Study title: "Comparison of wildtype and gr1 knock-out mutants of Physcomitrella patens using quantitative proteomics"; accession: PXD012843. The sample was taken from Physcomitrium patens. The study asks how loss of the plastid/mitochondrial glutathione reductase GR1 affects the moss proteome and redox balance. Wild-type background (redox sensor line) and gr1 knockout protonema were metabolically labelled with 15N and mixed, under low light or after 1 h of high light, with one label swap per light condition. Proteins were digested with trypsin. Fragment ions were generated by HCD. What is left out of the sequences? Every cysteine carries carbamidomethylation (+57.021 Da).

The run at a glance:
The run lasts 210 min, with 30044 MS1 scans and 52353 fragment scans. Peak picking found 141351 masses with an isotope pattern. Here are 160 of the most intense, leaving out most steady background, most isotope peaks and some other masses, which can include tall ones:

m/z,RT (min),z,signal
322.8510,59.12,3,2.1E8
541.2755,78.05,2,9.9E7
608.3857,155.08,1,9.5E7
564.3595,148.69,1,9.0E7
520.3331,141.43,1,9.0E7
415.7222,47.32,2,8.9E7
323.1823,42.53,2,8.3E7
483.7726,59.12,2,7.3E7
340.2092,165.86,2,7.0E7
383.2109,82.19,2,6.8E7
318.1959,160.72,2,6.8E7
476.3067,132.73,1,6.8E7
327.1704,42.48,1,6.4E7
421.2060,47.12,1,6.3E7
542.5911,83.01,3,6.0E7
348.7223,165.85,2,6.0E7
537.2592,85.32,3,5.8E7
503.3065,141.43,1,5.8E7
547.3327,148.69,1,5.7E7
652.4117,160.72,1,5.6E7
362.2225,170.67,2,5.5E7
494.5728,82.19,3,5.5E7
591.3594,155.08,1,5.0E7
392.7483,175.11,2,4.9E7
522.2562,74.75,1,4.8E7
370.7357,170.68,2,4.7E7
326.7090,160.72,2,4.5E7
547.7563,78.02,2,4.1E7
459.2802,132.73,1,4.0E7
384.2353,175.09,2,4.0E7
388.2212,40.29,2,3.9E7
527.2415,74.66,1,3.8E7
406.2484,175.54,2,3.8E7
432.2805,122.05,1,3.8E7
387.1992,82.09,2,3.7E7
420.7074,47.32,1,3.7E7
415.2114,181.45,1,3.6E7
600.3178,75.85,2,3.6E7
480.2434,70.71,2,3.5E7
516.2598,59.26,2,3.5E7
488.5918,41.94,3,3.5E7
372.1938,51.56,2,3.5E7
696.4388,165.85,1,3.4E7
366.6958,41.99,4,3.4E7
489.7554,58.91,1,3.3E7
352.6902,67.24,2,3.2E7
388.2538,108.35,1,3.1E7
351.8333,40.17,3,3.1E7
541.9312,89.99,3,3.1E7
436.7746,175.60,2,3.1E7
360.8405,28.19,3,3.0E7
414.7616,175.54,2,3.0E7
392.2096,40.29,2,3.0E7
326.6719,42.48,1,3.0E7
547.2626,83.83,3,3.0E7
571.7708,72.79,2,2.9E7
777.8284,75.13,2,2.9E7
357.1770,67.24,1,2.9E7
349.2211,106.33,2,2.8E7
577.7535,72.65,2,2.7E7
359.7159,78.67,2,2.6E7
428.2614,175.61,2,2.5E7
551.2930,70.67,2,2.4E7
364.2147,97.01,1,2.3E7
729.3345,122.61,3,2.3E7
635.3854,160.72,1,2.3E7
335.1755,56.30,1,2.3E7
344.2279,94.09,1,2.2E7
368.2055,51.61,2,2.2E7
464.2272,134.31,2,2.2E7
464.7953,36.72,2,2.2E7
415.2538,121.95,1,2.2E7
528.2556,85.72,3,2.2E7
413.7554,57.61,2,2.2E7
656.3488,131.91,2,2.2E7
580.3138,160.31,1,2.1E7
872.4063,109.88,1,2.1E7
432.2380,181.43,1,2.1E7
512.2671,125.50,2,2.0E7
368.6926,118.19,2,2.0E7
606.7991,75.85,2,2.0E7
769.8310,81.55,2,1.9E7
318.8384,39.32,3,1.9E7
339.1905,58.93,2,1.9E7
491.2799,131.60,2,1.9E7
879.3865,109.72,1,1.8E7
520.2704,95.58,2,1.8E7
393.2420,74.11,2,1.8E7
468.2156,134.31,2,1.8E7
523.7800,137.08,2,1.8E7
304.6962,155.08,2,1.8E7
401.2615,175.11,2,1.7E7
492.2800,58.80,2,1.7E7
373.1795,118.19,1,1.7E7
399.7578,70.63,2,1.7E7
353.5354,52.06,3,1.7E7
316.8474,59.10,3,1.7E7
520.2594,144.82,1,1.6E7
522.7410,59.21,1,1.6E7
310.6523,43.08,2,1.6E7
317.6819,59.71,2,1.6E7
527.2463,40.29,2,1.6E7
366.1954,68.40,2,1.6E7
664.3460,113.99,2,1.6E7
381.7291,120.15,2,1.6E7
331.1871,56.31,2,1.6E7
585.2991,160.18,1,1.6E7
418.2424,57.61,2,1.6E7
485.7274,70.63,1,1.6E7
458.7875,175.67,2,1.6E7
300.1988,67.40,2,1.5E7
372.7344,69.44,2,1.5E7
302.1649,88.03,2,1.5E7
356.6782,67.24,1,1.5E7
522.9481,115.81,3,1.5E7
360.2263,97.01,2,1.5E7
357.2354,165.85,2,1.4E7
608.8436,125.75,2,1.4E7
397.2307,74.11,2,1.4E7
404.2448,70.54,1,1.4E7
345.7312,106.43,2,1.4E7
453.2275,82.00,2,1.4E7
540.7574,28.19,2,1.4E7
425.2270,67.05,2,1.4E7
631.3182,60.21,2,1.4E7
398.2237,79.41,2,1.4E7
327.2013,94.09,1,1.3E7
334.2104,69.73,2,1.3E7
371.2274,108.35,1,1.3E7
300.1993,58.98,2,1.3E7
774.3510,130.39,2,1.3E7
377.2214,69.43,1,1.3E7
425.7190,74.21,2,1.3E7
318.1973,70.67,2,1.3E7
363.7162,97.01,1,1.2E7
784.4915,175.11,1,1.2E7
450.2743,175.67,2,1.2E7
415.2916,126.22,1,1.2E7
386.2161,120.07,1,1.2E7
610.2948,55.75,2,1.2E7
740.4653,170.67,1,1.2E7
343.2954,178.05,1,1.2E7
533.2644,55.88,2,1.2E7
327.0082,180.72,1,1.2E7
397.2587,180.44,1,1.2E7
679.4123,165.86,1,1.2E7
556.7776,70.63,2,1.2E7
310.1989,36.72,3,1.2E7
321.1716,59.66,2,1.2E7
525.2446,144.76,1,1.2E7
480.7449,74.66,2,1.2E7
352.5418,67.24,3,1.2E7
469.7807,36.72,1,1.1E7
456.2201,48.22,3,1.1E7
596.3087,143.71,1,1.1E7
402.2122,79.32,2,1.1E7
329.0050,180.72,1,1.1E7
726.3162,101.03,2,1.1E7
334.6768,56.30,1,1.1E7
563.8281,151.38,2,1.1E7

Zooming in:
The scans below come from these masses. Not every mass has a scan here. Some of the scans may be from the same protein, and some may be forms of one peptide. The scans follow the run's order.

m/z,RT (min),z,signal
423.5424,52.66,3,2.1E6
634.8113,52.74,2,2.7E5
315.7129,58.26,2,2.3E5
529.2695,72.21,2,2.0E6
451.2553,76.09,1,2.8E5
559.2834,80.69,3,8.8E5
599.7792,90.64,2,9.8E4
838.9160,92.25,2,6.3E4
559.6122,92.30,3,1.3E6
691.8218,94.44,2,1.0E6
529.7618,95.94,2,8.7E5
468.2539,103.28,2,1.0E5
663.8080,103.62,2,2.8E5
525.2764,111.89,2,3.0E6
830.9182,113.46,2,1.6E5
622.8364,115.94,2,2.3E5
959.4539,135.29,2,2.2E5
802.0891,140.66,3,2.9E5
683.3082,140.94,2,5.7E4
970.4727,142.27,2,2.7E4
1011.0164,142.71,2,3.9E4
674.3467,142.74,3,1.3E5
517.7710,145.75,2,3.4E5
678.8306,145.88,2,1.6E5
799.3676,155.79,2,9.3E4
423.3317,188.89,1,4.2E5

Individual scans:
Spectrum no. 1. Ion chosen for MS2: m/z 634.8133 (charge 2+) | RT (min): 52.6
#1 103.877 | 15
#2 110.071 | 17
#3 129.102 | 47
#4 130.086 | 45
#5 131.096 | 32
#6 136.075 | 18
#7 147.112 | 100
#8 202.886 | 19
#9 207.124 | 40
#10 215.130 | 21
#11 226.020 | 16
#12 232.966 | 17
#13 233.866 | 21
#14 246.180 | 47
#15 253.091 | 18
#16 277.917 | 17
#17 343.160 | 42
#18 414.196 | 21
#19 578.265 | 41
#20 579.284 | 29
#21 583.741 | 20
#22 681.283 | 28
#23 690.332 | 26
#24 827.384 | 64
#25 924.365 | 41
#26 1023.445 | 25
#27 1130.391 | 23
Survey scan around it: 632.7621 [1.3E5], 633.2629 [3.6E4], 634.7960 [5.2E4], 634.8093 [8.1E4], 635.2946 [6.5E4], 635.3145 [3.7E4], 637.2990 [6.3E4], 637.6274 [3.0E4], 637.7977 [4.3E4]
Likeliest peptide: LDNVHDDDVVK - 99%
Fragment matches: 110.071 imm. H, 129.102 y1-H2O+, 130.086 y1-NH3+, 147.112 y1+, 246.180 y2+, 253.091 int HD, 343.160 b3+, 414.196 y7++, 578.265 y10++, 579.284 b5+, 690.332 y6+, 827.384 y7+, 924.365 b8+, 1023.445 b9+

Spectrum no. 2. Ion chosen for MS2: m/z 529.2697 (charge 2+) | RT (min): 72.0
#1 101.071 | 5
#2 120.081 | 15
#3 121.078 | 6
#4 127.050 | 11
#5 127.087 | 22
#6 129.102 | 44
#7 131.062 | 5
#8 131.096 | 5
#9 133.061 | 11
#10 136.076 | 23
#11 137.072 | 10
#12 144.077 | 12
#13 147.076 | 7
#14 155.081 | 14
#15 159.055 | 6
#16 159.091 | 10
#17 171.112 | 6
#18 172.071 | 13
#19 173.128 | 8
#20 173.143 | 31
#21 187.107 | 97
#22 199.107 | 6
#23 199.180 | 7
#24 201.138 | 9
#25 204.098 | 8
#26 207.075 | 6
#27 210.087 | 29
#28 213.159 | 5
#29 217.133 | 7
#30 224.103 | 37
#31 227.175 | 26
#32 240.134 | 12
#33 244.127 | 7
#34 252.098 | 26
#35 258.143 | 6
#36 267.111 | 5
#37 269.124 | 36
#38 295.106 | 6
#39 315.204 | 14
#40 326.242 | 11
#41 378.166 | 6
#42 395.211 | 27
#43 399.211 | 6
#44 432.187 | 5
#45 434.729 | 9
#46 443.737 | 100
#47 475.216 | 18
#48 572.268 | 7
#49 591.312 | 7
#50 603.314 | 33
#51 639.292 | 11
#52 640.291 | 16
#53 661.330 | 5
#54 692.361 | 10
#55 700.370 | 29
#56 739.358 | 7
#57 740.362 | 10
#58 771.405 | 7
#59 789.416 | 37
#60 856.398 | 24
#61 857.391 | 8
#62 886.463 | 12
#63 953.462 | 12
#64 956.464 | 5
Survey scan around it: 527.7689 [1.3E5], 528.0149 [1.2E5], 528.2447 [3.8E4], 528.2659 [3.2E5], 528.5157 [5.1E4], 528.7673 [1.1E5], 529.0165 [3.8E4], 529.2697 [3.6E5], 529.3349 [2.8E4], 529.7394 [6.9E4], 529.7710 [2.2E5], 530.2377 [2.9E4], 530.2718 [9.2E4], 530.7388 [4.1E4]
Likeliest peptide: NGPPTFEKPA - 99%
Fragment matches: 120.081 imm. F, 127.087 int GP-CO, 144.077 a2+, 155.081 int GP, 171.112 int PT-CO, 172.071 b2+, 187.107 y2+, 199.107 int PT, 240.134 int EK-H2O, 252.098 b3-NH3+, 258.143 int EK, 269.124 b3+, 315.204 y3+, 378.166 int TFE, 395.211 y7++, 434.729 y8-H2O++, 443.737 y8++, 475.216 int PTFE, 572.268 int PPTFE, 591.312 y5+, 603.314 int PTFEK, 692.361 y6+, 700.370 int PPTFEK, 771.405 y7-H2O+, 789.416 y7+, 886.463 y8+

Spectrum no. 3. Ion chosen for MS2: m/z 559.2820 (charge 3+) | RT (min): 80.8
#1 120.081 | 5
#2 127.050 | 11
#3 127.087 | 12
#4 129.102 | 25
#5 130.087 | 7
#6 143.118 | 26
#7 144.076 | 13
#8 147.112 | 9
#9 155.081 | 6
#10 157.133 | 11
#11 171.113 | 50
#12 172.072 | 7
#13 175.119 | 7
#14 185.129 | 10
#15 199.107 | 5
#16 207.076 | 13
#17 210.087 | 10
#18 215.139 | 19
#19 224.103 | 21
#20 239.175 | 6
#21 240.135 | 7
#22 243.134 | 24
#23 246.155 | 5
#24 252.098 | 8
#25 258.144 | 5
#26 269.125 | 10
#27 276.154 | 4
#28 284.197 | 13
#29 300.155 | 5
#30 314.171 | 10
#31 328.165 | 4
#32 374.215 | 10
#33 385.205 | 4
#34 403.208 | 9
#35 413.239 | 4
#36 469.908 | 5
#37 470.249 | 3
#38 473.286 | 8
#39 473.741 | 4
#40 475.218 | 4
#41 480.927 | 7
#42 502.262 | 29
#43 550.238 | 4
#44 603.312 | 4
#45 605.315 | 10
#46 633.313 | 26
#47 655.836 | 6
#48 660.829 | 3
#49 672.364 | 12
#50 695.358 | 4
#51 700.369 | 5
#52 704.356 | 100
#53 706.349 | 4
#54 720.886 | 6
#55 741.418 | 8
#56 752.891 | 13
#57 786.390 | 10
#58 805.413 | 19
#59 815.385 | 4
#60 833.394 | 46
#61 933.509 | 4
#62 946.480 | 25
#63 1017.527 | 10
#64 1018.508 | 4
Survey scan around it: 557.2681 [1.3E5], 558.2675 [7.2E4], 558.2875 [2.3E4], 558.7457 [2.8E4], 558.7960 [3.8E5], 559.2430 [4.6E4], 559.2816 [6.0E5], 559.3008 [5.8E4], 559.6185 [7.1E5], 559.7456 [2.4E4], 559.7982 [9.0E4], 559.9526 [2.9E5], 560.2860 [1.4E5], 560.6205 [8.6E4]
Compared with scan 2, the neutral mass is about 618.30 Da heavier. The peaks in common include that scan's b2+ and b3+. Shifted by that mass, divided by the ion's charge: that scan's y2+ to 805.413 (y7+ here), y3+ to 933.509 (y8+ here), y7++ to 704.356 (y12++ here), y8++ to 752.891 (y13++ here).
Likeliest peptide: NGPPTFEKPAM[Oxidation]TIEK - 99%
Fragment matches: 120.081 imm. F, 129.102 y1-H2O+, 130.087 y1-NH3+, 144.076 a2+, 147.112 y1+, 172.072 b2+, 252.098 b3-NH3+, 258.144 y2-H2O+, 269.125 b3+, 276.154 y2+, 403.208 y7++, 469.908 y12+++, 475.218 int PTFE, 502.262 y13+++, 603.312 int PTFEK, 605.315 y10++, 655.836 y11++, 672.364 y12-CH4SO++, 695.358 y12-H2O++, 700.369 int PPTFEK, 704.356 y12++, 720.886 y13-CH4SO++, 741.418 y7-CH4SO+, 752.891 y13++, 805.413 y7+, 933.509 y8+
Another precursor seems to contribute: VALEACVQAR, 2+, precursor 558.80. Ions: 171.113 b2+, 175.119 y1+, 246.155 y2+, 284.197 b3+, 374.215 y3+, 413.239 b4+, 473.286 y4+, 633.313 y5+, 833.394 y7+, 946.480 y8+

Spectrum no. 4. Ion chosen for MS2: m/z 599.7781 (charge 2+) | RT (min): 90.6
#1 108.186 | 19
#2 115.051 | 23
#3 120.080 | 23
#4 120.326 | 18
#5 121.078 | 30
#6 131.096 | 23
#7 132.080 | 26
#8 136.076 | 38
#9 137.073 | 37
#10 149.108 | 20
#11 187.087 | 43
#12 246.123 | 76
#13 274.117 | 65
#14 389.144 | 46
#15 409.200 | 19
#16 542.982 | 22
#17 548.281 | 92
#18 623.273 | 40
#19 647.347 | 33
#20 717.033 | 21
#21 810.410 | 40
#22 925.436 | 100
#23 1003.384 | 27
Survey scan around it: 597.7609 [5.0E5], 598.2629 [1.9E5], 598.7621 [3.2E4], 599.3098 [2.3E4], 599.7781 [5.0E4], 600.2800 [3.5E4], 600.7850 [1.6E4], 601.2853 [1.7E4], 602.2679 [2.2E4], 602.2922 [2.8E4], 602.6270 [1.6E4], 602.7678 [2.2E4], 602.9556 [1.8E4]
Likeliest peptide: SWDYVSTGQR - 90%
Fragment matches: 136.076 imm. Y, 246.123 a2+, 274.117 b2+, 389.144 b3+, 548.281 y5+, 647.347 y6+, 810.410 y7+, 925.436 y8+

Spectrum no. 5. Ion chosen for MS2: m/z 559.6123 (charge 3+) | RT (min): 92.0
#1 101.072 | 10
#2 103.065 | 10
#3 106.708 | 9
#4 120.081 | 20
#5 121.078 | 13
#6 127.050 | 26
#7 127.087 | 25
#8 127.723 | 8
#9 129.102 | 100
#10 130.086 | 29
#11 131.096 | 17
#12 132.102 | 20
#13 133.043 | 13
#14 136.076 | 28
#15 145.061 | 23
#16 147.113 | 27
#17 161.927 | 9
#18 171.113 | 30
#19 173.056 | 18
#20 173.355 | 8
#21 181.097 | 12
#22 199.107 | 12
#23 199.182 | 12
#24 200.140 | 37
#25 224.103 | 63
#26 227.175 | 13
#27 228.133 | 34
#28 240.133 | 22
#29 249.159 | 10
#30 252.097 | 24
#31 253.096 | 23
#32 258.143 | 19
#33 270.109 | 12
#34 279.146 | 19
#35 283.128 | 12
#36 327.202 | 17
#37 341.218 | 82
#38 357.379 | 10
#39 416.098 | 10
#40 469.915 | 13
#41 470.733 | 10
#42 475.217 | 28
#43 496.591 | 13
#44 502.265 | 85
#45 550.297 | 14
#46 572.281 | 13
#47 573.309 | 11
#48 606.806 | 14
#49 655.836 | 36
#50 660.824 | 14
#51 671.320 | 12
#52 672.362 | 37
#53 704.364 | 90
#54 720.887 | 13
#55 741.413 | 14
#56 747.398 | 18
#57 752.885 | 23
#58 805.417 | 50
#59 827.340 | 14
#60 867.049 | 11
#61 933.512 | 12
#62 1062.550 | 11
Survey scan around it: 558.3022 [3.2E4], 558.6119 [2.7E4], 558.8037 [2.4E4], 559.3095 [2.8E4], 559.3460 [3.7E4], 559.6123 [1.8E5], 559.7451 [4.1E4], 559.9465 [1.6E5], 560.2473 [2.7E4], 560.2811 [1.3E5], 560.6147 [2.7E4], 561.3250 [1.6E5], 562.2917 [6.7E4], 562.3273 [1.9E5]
Likeliest peptide: DGPPTFEKPAM[Oxidation]TIEK - 99%
Fragment matches: 120.081 imm. F, 129.102 y1-H2O+, 130.086 y1-NH3+, 145.061 a2+, 147.113 y1+, 173.056 b2+, 252.097 b3-H2O+, 258.143 y2-H2O+, 270.109 b3+, 469.915 y12+++, 475.217 int PTFE, 502.265 y13+++, 655.836 y11++, 672.362 y12-CH4SO++, 704.364 y12++, 720.887 y13-CH4SO++, 741.413 y7-CH4SO+, 752.885 y13++, 805.417 y7+, 933.512 y8+, 1062.550 y9+

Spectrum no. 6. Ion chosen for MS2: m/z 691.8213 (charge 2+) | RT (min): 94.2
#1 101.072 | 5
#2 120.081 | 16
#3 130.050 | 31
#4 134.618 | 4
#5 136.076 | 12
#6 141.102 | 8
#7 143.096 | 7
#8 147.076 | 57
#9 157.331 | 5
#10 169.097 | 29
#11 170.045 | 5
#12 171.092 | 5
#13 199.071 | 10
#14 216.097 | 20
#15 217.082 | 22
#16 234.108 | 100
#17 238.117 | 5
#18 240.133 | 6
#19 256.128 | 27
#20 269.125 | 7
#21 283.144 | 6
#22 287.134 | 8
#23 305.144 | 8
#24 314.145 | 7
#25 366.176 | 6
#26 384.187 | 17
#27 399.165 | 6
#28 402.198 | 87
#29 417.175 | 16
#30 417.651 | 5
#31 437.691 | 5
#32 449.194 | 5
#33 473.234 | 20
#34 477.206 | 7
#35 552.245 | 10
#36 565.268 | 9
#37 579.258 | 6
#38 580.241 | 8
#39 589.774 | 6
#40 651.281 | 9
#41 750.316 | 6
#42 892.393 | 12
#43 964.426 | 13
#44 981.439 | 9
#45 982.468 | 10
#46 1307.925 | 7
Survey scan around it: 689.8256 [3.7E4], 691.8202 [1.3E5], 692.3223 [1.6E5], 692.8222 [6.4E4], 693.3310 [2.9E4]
Likeliest peptide: QGTFYAGGQAPASQ - 90%
Fragment matches: 101.072 a1+, 120.081 imm. F, 130.050 y1-NH3+, 136.076 imm. Y, 141.102 int AP-CO, 147.076 y1+, 169.097 int AP, 216.097 y2-H2O+, 217.082 y2-NH3+, 234.108 y2+, 238.117 int PAS-H2O, 240.133 int APA, 256.128 int PAS, 269.125 b3-H2O+, 287.134 b3+, 305.144 y3+, 314.145 int AGGQ, 384.187 y4-H2O+, 402.198 y4+, 417.175 b4-NH3+, 473.234 y5+, 579.258 b5-H2O+, 580.241 b5-NH3+, 651.281 b6-NH3+, 892.393 b9-H2O+, 981.439 b10+

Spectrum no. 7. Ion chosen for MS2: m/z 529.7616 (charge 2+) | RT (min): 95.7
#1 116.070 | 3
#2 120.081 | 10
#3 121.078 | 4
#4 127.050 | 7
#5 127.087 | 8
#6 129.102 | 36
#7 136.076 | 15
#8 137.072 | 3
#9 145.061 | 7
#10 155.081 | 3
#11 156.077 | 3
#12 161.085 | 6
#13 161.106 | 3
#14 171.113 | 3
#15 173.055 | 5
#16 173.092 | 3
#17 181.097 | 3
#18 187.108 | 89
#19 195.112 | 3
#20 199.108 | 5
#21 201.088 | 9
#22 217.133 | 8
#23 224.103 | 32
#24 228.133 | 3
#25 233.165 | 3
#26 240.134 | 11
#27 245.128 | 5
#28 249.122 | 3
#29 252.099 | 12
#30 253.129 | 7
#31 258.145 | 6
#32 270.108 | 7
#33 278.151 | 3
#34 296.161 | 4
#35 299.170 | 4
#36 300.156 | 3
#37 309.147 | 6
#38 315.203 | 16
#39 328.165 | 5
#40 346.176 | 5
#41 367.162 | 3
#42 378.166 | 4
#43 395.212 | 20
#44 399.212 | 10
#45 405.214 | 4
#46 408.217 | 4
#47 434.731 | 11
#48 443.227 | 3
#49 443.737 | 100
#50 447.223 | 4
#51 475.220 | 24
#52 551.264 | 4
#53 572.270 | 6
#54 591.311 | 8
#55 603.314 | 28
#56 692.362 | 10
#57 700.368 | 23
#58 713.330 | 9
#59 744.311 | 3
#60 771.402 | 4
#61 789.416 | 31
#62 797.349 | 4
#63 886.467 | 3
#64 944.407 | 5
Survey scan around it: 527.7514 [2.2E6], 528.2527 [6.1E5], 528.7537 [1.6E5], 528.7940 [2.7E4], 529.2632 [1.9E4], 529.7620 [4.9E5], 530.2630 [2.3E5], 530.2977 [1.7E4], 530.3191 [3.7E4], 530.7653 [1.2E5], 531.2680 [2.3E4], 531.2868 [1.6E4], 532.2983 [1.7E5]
Compared with scan 5, the neutral mass is about 618.31 Da lighter. Recurring here: that scan's b2+ and b3+. Moved by the same mass, divided by the ion's charge: scan 5's y7+ to 187.108 (y2+ here), y8+ to 315.203 (y3+ here), y12++ to 395.212 (y7++ here), y13++ to 443.737 (y8++ here).
Likeliest peptide: DGPPTFEKPA - 99%
Fragment matches: 120.081 imm. F, 127.087 int GP-CO, 145.061 a2+, 155.081 int GP, 171.113 int PT-CO, 173.055 b2+, 181.097 int PT-H2O, 187.108 y2+, 195.112 int PP, 199.108 int PT, 240.134 int EK-H2O, 249.122 int TF, 252.099 b3-H2O+, 258.145 int EK, 270.108 b3+, 296.161 y5++, 315.203 y3+, 328.165 int PTF-H2O, 346.176 int PTF, 367.162 b4+, 378.166 int TFE, 395.212 y7++, 405.214 int FEK, 434.731 y8-H2O++, 443.227 int PPTF, 443.737 y8++, 475.220 int PTFE, 572.270 int PPTFE, 591.311 y5+, 603.314 int PTFEK, 692.362 y6+, 700.368 int PPTFEK, 744.311 b7+, 771.402 y7-H2O+, 789.416 y7+, 886.467 y8+

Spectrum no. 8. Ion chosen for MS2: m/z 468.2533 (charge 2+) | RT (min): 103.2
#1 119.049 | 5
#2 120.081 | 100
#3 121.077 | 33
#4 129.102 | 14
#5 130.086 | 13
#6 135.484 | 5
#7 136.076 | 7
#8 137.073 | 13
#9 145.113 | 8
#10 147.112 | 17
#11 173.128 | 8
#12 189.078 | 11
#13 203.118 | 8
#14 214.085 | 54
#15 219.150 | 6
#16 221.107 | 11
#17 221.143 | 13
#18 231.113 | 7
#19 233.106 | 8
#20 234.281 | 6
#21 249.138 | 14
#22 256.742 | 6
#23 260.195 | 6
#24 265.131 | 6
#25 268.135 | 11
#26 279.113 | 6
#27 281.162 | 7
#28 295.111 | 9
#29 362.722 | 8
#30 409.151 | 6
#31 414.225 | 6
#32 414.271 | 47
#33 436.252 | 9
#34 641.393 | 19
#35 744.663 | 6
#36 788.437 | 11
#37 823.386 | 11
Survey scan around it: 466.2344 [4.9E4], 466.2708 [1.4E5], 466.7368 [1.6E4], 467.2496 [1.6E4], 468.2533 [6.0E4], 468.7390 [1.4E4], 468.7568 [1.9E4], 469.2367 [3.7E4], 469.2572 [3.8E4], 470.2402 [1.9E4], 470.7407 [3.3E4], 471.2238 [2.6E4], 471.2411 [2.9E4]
Likeliest peptide: FM[Oxidation]NLPGIK - 99%
Fragment matches: 120.081 imm. F, 129.102 y1-H2O+, 130.086 y1-NH3+, 147.112 y1+, 231.113 b2-CH4SO+, 260.195 y2+, 295.111 b2+, 409.151 b3+, 414.271 y4+, 436.252 parent-CH4SO++, 641.393 y6+, 788.437 y7+

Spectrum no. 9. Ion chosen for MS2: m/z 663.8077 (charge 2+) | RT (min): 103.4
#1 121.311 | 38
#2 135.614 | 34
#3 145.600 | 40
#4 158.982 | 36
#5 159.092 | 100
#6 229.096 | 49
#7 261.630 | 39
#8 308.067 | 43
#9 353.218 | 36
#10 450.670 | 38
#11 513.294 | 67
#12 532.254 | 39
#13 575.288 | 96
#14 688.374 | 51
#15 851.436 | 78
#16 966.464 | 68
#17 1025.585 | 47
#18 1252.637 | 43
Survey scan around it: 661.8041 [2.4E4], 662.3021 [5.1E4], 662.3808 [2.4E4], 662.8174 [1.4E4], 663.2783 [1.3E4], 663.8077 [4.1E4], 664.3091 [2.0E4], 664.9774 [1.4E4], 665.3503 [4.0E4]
Likeliest peptide: SSWDYISQGQR - 90%
Fragment matches: 159.092 imm. W, 575.288 y5+, 688.374 y6+, 851.436 y7+, 966.464 y8+

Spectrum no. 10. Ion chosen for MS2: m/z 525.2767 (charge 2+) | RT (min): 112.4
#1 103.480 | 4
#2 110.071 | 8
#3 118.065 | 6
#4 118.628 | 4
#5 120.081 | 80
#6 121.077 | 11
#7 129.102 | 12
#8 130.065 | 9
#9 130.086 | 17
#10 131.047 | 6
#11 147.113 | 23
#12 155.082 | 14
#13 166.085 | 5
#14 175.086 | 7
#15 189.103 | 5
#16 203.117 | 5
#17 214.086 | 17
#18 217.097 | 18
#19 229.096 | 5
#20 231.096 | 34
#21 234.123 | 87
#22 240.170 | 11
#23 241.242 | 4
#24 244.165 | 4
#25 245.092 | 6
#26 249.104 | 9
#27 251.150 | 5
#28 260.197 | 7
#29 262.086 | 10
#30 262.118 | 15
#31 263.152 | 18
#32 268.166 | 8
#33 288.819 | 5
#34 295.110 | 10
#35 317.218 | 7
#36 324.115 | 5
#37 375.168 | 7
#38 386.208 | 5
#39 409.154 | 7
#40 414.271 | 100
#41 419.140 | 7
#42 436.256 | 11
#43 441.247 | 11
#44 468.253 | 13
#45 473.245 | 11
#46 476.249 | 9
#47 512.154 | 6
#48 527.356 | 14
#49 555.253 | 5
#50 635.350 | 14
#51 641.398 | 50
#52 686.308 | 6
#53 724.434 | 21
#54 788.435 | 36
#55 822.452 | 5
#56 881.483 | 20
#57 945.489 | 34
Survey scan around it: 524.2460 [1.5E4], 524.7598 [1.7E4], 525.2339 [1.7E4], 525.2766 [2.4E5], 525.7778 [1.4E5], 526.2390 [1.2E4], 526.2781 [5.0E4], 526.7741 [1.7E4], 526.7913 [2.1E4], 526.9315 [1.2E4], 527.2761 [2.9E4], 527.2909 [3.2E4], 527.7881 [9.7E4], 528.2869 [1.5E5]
Against scan 8, this peptide measures about 114.05 Da heavier. The peaks in common include that scan's y1+, y2+, y4+, y6+ and y7+. Moved by the same mass: scan 8's b2+ to 409.154 (b3+ here).
Likeliest peptide: NFM[Oxidation]NLPGIK - 99%
Fragment matches: 120.081 imm. F, 129.102 y1-H2O+, 130.086 y1-NH3+, 147.113 y1+, 155.082 int PG, 234.123 a2+, 245.092 b2-NH3+, 260.197 y2+, 262.086 int M[Oxidation]N, 262.118 b2+, 268.166 int LPG, 295.110 int FM[Oxidation], 317.218 y3+, 375.168 int M[Oxidation]NL, 386.208 y7-NH3++, 409.154 b3+, 414.271 y4+, 436.256 y8-CH4SO++, 468.253 y8++, 527.356 y5+, 641.398 y6+, 724.434 y7-CH4SO+, 788.435 y7+

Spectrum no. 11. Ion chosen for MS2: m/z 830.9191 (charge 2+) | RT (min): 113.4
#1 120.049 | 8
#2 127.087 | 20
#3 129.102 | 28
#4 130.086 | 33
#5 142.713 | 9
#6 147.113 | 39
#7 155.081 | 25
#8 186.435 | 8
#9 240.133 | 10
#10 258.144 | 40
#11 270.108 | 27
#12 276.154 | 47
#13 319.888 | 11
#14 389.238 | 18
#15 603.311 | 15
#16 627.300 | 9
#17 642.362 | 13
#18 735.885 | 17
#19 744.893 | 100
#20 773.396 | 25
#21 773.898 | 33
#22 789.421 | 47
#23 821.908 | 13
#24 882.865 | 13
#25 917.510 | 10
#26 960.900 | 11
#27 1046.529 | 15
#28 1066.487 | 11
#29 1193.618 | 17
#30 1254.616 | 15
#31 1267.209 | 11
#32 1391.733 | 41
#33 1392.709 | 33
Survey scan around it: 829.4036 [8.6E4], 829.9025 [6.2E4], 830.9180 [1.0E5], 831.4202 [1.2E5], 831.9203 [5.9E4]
Relative to scan 5, the neutral mass is about 15.99 Da lighter. The peaks in common include that scan's b3+ and y1+. Moved by the same mass, divided by the ion's charge: that scan's y7+ to 789.421, y8+ to 917.510, y13++ to 744.893.
Likeliest peptide: DGPPTFEKPAMTIEK - 99%
Fragment matches: 127.087 int GP-CO, 129.102 y1-H2O+, 130.086 y1-NH3+, 147.113 y1+, 155.081 int GP, 258.144 y2-H2O+, 270.108 b3+, 276.154 y2+, 389.238 y3+, 603.311 y5-H2O+, 735.885 y13-H2O++, 744.893 y13++, 773.396 y14++, 773.898 y14++ M+1, 789.421 y7+, 821.908 parent-H2O++, 917.510 y8+, 1193.618 y10+, 1391.733 y12+

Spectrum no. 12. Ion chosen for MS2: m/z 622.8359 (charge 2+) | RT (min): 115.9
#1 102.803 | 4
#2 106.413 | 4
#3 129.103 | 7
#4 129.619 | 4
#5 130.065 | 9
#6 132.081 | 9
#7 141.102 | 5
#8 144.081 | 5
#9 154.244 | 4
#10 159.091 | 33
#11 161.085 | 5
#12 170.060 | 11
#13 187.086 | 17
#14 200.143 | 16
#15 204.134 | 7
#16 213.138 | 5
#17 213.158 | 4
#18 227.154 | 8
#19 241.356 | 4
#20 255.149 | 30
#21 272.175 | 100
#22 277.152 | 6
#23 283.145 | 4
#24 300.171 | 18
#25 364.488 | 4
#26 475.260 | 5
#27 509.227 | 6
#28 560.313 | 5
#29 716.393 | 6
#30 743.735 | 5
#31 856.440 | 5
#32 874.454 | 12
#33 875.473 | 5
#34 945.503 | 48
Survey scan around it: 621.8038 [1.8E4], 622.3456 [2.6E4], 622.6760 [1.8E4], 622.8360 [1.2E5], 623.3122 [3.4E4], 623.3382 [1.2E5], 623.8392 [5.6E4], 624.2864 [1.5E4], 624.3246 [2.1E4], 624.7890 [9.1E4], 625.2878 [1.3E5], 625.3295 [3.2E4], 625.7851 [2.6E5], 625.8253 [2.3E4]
Likeliest peptide: WIAGTGVENIGK - 90%
Fragment matches: 129.103 y1-H2O+, 159.091 imm. W, 204.134 y2+, 272.175 a2+, 300.171 b2+, 560.313 y5+, 716.393 y7+, 856.440 y9-H2O+, 874.454 y9+, 945.503 y10+

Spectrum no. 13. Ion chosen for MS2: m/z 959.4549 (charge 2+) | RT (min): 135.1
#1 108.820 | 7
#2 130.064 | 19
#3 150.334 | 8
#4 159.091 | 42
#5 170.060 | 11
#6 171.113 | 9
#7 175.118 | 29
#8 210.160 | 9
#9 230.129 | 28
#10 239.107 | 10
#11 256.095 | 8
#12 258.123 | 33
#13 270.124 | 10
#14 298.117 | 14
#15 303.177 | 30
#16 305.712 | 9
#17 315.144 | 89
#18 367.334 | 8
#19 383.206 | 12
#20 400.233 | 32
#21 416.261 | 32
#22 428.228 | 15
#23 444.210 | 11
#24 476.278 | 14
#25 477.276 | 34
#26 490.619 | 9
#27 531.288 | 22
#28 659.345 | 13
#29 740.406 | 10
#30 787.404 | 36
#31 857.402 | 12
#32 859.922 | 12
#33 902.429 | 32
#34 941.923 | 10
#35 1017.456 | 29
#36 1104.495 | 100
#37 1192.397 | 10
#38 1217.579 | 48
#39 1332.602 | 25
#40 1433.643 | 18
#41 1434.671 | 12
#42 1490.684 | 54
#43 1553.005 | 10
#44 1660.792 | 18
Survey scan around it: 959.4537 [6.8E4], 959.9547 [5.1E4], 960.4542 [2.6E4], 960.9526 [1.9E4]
Likeliest peptide: WAGLGTDISDDQQDIQR - 99%
Fragment matches: 159.091 imm. W, 171.113 int GL, 175.118 y1+, 230.129 a2+, 258.123 b2+, 303.177 y2+, 315.144 b3+, 400.233 a4+, 416.261 y3+, 428.228 b4+, 531.288 y4+, 659.345 y5+, 787.404 y6+, 857.402 y16-H2O++, 902.429 y7+, 1017.456 y8+, 1104.495 y9+, 1217.579 y10+, 1332.602 y11+, 1433.643 y12+, 1490.684 y13+

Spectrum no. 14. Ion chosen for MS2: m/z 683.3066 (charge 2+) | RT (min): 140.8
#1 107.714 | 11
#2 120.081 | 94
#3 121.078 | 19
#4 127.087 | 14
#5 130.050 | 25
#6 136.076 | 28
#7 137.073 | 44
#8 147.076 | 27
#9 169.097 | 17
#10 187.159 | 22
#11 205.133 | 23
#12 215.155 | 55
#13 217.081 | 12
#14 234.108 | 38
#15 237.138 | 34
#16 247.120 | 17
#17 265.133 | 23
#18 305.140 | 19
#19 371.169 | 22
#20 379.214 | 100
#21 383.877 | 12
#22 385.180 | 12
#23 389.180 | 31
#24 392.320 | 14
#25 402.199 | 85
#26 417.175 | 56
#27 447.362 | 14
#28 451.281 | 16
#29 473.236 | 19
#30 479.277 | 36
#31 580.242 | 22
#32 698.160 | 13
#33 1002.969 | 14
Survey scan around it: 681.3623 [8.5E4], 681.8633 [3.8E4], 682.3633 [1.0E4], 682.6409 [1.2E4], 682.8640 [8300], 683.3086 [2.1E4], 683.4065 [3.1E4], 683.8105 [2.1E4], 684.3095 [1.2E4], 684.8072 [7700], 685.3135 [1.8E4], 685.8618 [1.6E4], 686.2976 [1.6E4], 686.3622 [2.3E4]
Compared with scan 6, the neutral mass is about 17.03 Da lighter. The peaks in common include scan 6's y1+, y2+, y3+, y4+ and y5+.
Likeliest peptide: [Gln->pyro-Glu]-QGTFYAGGQAPASQ - 99%
Fragment matches: 120.081 imm. F, 130.050 y1-NH3+, 136.076 imm. Y, 147.076 y1+, 169.097 int AP, 217.081 y2-NH3+, 234.108 y2+, 305.140 y3+, 389.180 a4+, 402.199 y4+, 417.175 b4+, 473.236 y5+, 580.242 b5+

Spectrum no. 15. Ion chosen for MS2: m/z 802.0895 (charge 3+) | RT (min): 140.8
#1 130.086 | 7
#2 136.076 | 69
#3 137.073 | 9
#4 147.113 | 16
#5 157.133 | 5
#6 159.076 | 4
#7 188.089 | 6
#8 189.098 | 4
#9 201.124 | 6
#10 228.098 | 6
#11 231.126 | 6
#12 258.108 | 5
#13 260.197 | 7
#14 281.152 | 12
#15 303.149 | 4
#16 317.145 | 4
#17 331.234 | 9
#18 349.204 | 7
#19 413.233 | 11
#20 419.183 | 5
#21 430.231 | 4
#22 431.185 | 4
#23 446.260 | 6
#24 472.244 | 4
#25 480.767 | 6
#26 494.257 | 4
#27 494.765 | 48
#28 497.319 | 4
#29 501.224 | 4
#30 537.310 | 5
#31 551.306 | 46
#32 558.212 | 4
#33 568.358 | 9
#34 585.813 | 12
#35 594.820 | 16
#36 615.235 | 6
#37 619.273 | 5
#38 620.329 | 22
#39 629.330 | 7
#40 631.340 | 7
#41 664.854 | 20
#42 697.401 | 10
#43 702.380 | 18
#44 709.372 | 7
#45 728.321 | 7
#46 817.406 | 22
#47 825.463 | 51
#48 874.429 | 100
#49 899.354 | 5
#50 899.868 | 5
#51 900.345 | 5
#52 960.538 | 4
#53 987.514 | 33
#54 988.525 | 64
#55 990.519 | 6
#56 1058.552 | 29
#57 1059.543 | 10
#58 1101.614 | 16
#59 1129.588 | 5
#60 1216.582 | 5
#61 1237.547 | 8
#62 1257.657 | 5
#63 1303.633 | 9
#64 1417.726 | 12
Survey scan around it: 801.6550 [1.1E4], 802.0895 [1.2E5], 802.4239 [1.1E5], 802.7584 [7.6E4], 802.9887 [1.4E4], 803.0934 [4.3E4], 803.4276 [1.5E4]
Likeliest peptide: RVQLAEQYLSSAALGDANADAIK - 99%
Fragment matches: 130.086 y1-NH3+, 136.076 imm. Y, 147.113 y1+, 159.076 int SA, 201.124 int LS, 258.108 int EQ, 260.197 y2+, 317.145 int SSAA, 331.234 y3+, 349.204 b6++, 413.233 b7++, 446.260 y4+, 494.257 y10++, 494.765 b8++, 497.319 b4+, 551.306 b9++, 568.358 b5+, 585.813 b10-H2O++, 594.820 b10++, 629.330 b11-H2O++, 631.340 y6+, 664.854 b12-H2O++, 697.401 b6+, 702.380 y7+, 709.372 b13++, 817.406 y8+, 825.463 b7+, 874.429 y9+, 987.514 y10+, 988.525 b8+, 1058.552 y11+, 1101.614 b9+, 1129.588 y12+, 1257.657 b11-H2O+, 1303.633 y14+

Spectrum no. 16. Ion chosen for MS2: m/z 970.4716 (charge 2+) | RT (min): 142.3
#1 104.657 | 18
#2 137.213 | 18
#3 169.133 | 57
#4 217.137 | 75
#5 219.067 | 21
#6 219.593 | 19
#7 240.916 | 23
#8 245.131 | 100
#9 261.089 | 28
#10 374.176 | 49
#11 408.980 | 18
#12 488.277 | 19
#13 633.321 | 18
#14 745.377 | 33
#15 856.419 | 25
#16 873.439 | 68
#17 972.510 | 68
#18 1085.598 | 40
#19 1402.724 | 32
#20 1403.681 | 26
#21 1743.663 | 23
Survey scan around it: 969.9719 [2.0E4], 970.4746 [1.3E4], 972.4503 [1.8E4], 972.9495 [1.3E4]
Likeliest peptide: LMEYGNM[Oxidation]LVQEQQNVK - 95%
Fragment matches: 217.137 a2+, 245.131 b2+, 261.089 int ME, 374.176 b3+, 488.277 y4+, 745.377 y6+, 856.419 y7-NH3+, 873.439 y7+, 972.510 y8+, 1085.598 y9+, 1403.681 y12+

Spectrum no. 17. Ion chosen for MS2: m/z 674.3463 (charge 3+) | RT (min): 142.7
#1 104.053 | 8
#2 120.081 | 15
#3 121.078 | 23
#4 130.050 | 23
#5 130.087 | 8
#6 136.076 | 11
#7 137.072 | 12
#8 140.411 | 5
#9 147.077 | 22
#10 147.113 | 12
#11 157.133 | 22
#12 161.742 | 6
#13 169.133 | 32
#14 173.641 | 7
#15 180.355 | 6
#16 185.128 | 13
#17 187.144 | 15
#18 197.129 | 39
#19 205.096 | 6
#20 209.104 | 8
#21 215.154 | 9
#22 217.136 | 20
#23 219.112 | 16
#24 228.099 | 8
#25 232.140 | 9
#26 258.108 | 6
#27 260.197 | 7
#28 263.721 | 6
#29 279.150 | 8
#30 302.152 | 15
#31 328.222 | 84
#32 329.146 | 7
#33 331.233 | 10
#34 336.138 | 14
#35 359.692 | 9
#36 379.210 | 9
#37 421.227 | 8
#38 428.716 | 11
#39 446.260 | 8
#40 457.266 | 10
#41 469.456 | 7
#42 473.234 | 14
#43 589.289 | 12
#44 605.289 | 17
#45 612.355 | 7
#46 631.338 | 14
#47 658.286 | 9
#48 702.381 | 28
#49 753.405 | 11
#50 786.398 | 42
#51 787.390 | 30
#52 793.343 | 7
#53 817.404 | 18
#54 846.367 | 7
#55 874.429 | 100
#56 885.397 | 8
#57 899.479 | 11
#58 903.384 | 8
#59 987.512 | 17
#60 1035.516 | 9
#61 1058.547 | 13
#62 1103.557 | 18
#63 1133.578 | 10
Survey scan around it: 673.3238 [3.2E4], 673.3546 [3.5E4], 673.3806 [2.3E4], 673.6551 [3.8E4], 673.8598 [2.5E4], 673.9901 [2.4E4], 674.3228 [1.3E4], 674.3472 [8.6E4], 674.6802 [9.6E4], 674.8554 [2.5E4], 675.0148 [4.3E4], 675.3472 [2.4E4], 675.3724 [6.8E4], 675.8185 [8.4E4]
Compared with scan 15, the neutral mass is about 383.23 Da lighter. The peaks in common include that scan's y3+, y4+, y6+, y7+, y8+, y9+, y10+ and y11+. Shifted by that mass: that scan's b5+ to 185.128 (b2+ here), b8+ to 605.289 (b5+ here).
Likeliest peptide: LAEQYLSSAALGDANADAIK - 99%
Fragment matches: 130.087 y1-NH3+, 136.076 imm. Y, 147.113 y1+, 157.133 a2+, 185.128 b2+, 258.108 int ADA, 260.197 y2+, 329.146 int AEQ, 331.233 y3+, 428.716 y9-H2O++, 446.260 y4+, 605.289 b5+, 631.338 y6+, 702.381 y7+, 787.390 b7-H2O+, 817.404 y8+, 874.429 y9+, 987.512 y10+, 1058.547 y11+

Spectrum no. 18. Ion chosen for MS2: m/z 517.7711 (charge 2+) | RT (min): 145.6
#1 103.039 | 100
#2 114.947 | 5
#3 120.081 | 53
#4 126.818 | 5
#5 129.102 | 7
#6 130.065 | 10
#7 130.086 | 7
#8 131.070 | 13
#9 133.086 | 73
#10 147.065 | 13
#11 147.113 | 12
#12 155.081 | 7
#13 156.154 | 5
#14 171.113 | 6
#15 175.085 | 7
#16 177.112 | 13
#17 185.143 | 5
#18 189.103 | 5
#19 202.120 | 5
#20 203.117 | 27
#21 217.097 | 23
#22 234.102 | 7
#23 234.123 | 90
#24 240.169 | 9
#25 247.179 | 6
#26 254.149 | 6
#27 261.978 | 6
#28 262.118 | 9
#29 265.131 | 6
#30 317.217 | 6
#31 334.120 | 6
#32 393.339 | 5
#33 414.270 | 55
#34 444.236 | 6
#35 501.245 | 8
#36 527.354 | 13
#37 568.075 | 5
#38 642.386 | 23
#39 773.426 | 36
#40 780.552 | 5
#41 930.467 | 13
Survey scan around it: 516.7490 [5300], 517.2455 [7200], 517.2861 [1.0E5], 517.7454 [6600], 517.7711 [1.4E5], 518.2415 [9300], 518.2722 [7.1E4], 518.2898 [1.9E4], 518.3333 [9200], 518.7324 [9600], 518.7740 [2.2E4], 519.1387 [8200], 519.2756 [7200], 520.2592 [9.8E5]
Likeliest peptide: NFMDLPGIK - 99%
Fragment matches: 120.081 imm. F, 129.102 y1-H2O+, 130.086 y1-NH3+, 147.113 y1+, 155.081 int PG, 171.113 int GI, 234.123 a2+, 262.118 b2+, 317.217 y3+, 414.270 y4+, 527.354 y5+, 642.386 y6+, 773.426 y7+

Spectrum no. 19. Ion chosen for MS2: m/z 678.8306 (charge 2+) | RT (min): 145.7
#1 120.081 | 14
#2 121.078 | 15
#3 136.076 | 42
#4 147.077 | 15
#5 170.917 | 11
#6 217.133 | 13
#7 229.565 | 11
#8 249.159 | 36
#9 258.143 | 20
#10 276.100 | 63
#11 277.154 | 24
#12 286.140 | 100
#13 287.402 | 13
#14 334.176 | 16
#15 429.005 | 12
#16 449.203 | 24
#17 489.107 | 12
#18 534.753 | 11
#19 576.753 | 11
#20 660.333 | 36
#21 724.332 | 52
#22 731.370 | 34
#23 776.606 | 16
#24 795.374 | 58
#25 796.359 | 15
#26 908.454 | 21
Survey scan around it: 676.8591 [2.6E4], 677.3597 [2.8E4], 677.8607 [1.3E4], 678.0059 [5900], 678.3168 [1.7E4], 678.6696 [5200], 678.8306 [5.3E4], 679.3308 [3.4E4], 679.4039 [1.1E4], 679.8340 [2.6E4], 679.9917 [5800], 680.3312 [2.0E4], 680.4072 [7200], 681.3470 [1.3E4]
Likeliest peptide: DGLYIAPAFM[Oxidation]DK - 90%
Fragment matches: 120.081 imm. F, 136.076 imm. Y, 249.159 int LY-CO, 258.143 a3+, 277.154 int LY, 286.140 b3+, 334.176 int GLY, 449.203 b4+, 660.333 y6-CH4SO+, 724.332 y6+, 731.370 y7-CH4SO+, 795.374 y7+, 908.454 y8+

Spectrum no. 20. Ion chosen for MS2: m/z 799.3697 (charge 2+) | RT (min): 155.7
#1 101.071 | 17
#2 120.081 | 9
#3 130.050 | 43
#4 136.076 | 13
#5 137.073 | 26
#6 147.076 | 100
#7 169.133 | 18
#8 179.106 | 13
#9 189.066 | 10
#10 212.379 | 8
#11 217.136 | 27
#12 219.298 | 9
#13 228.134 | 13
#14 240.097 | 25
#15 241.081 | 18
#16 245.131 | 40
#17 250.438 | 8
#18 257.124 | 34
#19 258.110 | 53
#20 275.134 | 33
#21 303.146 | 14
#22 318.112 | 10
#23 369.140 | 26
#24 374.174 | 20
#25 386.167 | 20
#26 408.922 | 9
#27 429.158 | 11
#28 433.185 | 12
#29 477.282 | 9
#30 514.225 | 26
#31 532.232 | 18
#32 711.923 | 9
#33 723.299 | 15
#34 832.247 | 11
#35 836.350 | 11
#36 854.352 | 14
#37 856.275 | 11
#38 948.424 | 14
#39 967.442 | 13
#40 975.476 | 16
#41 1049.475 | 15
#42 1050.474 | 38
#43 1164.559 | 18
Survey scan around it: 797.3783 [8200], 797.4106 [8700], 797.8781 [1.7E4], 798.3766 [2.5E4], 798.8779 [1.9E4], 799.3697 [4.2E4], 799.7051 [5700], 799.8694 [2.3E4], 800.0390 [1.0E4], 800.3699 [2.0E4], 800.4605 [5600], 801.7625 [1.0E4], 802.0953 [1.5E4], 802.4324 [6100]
Likeliest peptide: LMEYGEMLVQEQQ - 99%
Fragment matches: 101.071 imm. Q, 130.050 y1-NH3+, 136.076 imm. Y, 147.076 y1+, 217.136 a2+, 228.134 int VQ, 245.131 b2+, 257.124 y2-H2O+, 258.110 y2-NH3+, 275.134 y2+, 318.112 int GEM, 374.174 b3+, 386.167 y3-H2O+, 514.225 y4-H2O+, 532.232 y4+, 723.299 b6+

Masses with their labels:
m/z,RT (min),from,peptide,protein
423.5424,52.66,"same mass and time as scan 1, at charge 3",LDNVHDDDVVK,"a variant or close relative of Ribulose bisphosphate carboxylase/oxygenase activase, chloroplastic (A9TBP0)"
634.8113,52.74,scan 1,LDNVHDDDVVK,"a variant or close relative of Ribulose bisphosphate carboxylase/oxygenase activase, chloroplastic (A9TBP0)"
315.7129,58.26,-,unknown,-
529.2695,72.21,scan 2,NGPPTFEKPA,"Ribulose bisphosphate carboxylase/oxygenase activase, chloroplastic (A9TBP0)"
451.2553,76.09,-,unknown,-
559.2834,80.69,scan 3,NGPPTFEKPAM[Oxidation]TIEK,"Ribulose bisphosphate carboxylase/oxygenase activase, chloroplastic (A9TBP0)"
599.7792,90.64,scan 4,SWDYVSTGQR,"Ribulose bisphosphate carboxylase/oxygenase activase, chloroplastic (A9TBP0)"
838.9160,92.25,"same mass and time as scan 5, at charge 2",DGPPTFEKPAM[Oxidation]TIEK,"Ribulose bisphosphate carboxylase/oxygenase activase, chloroplastic (A9TBP0) (or a close relative)"
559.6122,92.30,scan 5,DGPPTFEKPAM[Oxidation]TIEK,"Ribulose bisphosphate carboxylase/oxygenase activase, chloroplastic (A9TBP0) (or a close relative)"
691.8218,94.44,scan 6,QGTFYAGGQAPASQ,"Ribulose bisphosphate carboxylase/oxygenase activase, chloroplastic (A9TBP0)"
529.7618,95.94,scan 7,DGPPTFEKPA,"Ribulose bisphosphate carboxylase/oxygenase activase, chloroplastic (A9TBP0) (or a close relative)"
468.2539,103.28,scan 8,FM[Oxidation]NLPGIK,"Ribulose bisphosphate carboxylase/oxygenase activase, chloroplastic (A9TBP0)"
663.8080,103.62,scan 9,SSWDYISQGQR,"a variant or close relative of Ribulose bisphosphate carboxylase/oxygenase activase, chloroplastic (A9TBP0)"
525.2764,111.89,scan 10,NFM[Oxidation]NLPGIK,"Ribulose bisphosphate carboxylase/oxygenase activase, chloroplastic (A9TBP0)"
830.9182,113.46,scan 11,DGPPTFEKPAMTIEK,"Ribulose bisphosphate carboxylase/oxygenase activase, chloroplastic (A9TBP0) (or a close relative)"
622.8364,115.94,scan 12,WIAGTGVENIGK,"Ribulose bisphosphate carboxylase/oxygenase activase, chloroplastic (A9TBP0)"
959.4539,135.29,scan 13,WAGLGTDISDDQQDIQR,"a variant or close relative of Ribulose bisphosphate carboxylase/oxygenase activase, chloroplastic (A9TBP0)"
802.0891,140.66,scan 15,RVQLAEQYLSSAALGDANADAIK,"Ribulose bisphosphate carboxylase/oxygenase activase, chloroplastic (A9TBP0)"
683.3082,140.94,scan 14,[Gln->pyro-Glu]-QGTFYAGGQAPASQ,"Ribulose bisphosphate carboxylase/oxygenase activase, chloroplastic (A9TBP0)"
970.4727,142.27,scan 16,LMEYGNM[Oxidation]LVQEQQNVK,"a variant or close relative of Ribulose bisphosphate carboxylase/oxygenase activase, chloroplastic (A9TBP0)"
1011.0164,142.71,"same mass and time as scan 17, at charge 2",LAEQYLSSAALGDANADAIK,"Ribulose bisphosphate carboxylase/oxygenase activase, chloroplastic (A9TBP0)"
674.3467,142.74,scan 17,LAEQYLSSAALGDANADAIK,"Ribulose bisphosphate carboxylase/oxygenase activase, chloroplastic (A9TBP0)"
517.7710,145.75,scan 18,NFMDLPGIK,"Ribulose bisphosphate carboxylase/oxygenase activase, chloroplastic (A9TBP0) (or a close relative)"
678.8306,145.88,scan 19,DGLYIAPAFM[Oxidation]DK,"Ribulose bisphosphate carboxylase/oxygenase activase, chloroplastic (A9TBP0)"
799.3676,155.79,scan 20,LMEYGEMLVQEQQ,"Ribulose bisphosphate carboxylase/oxygenase activase, chloroplastic (A9TBP0)"
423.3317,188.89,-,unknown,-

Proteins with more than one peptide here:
- Scans 1, 2, 3, 4, 5, 6, 7, 8, 9, 10, 11, 12, 13, 14, 15, 16, 17, 18, 19 and 20: 18 peptides of Ribulose bisphosphate carboxylase/oxygenase activase, chloroplastic (LOC112286590, A9TBP0) or of its close relatives.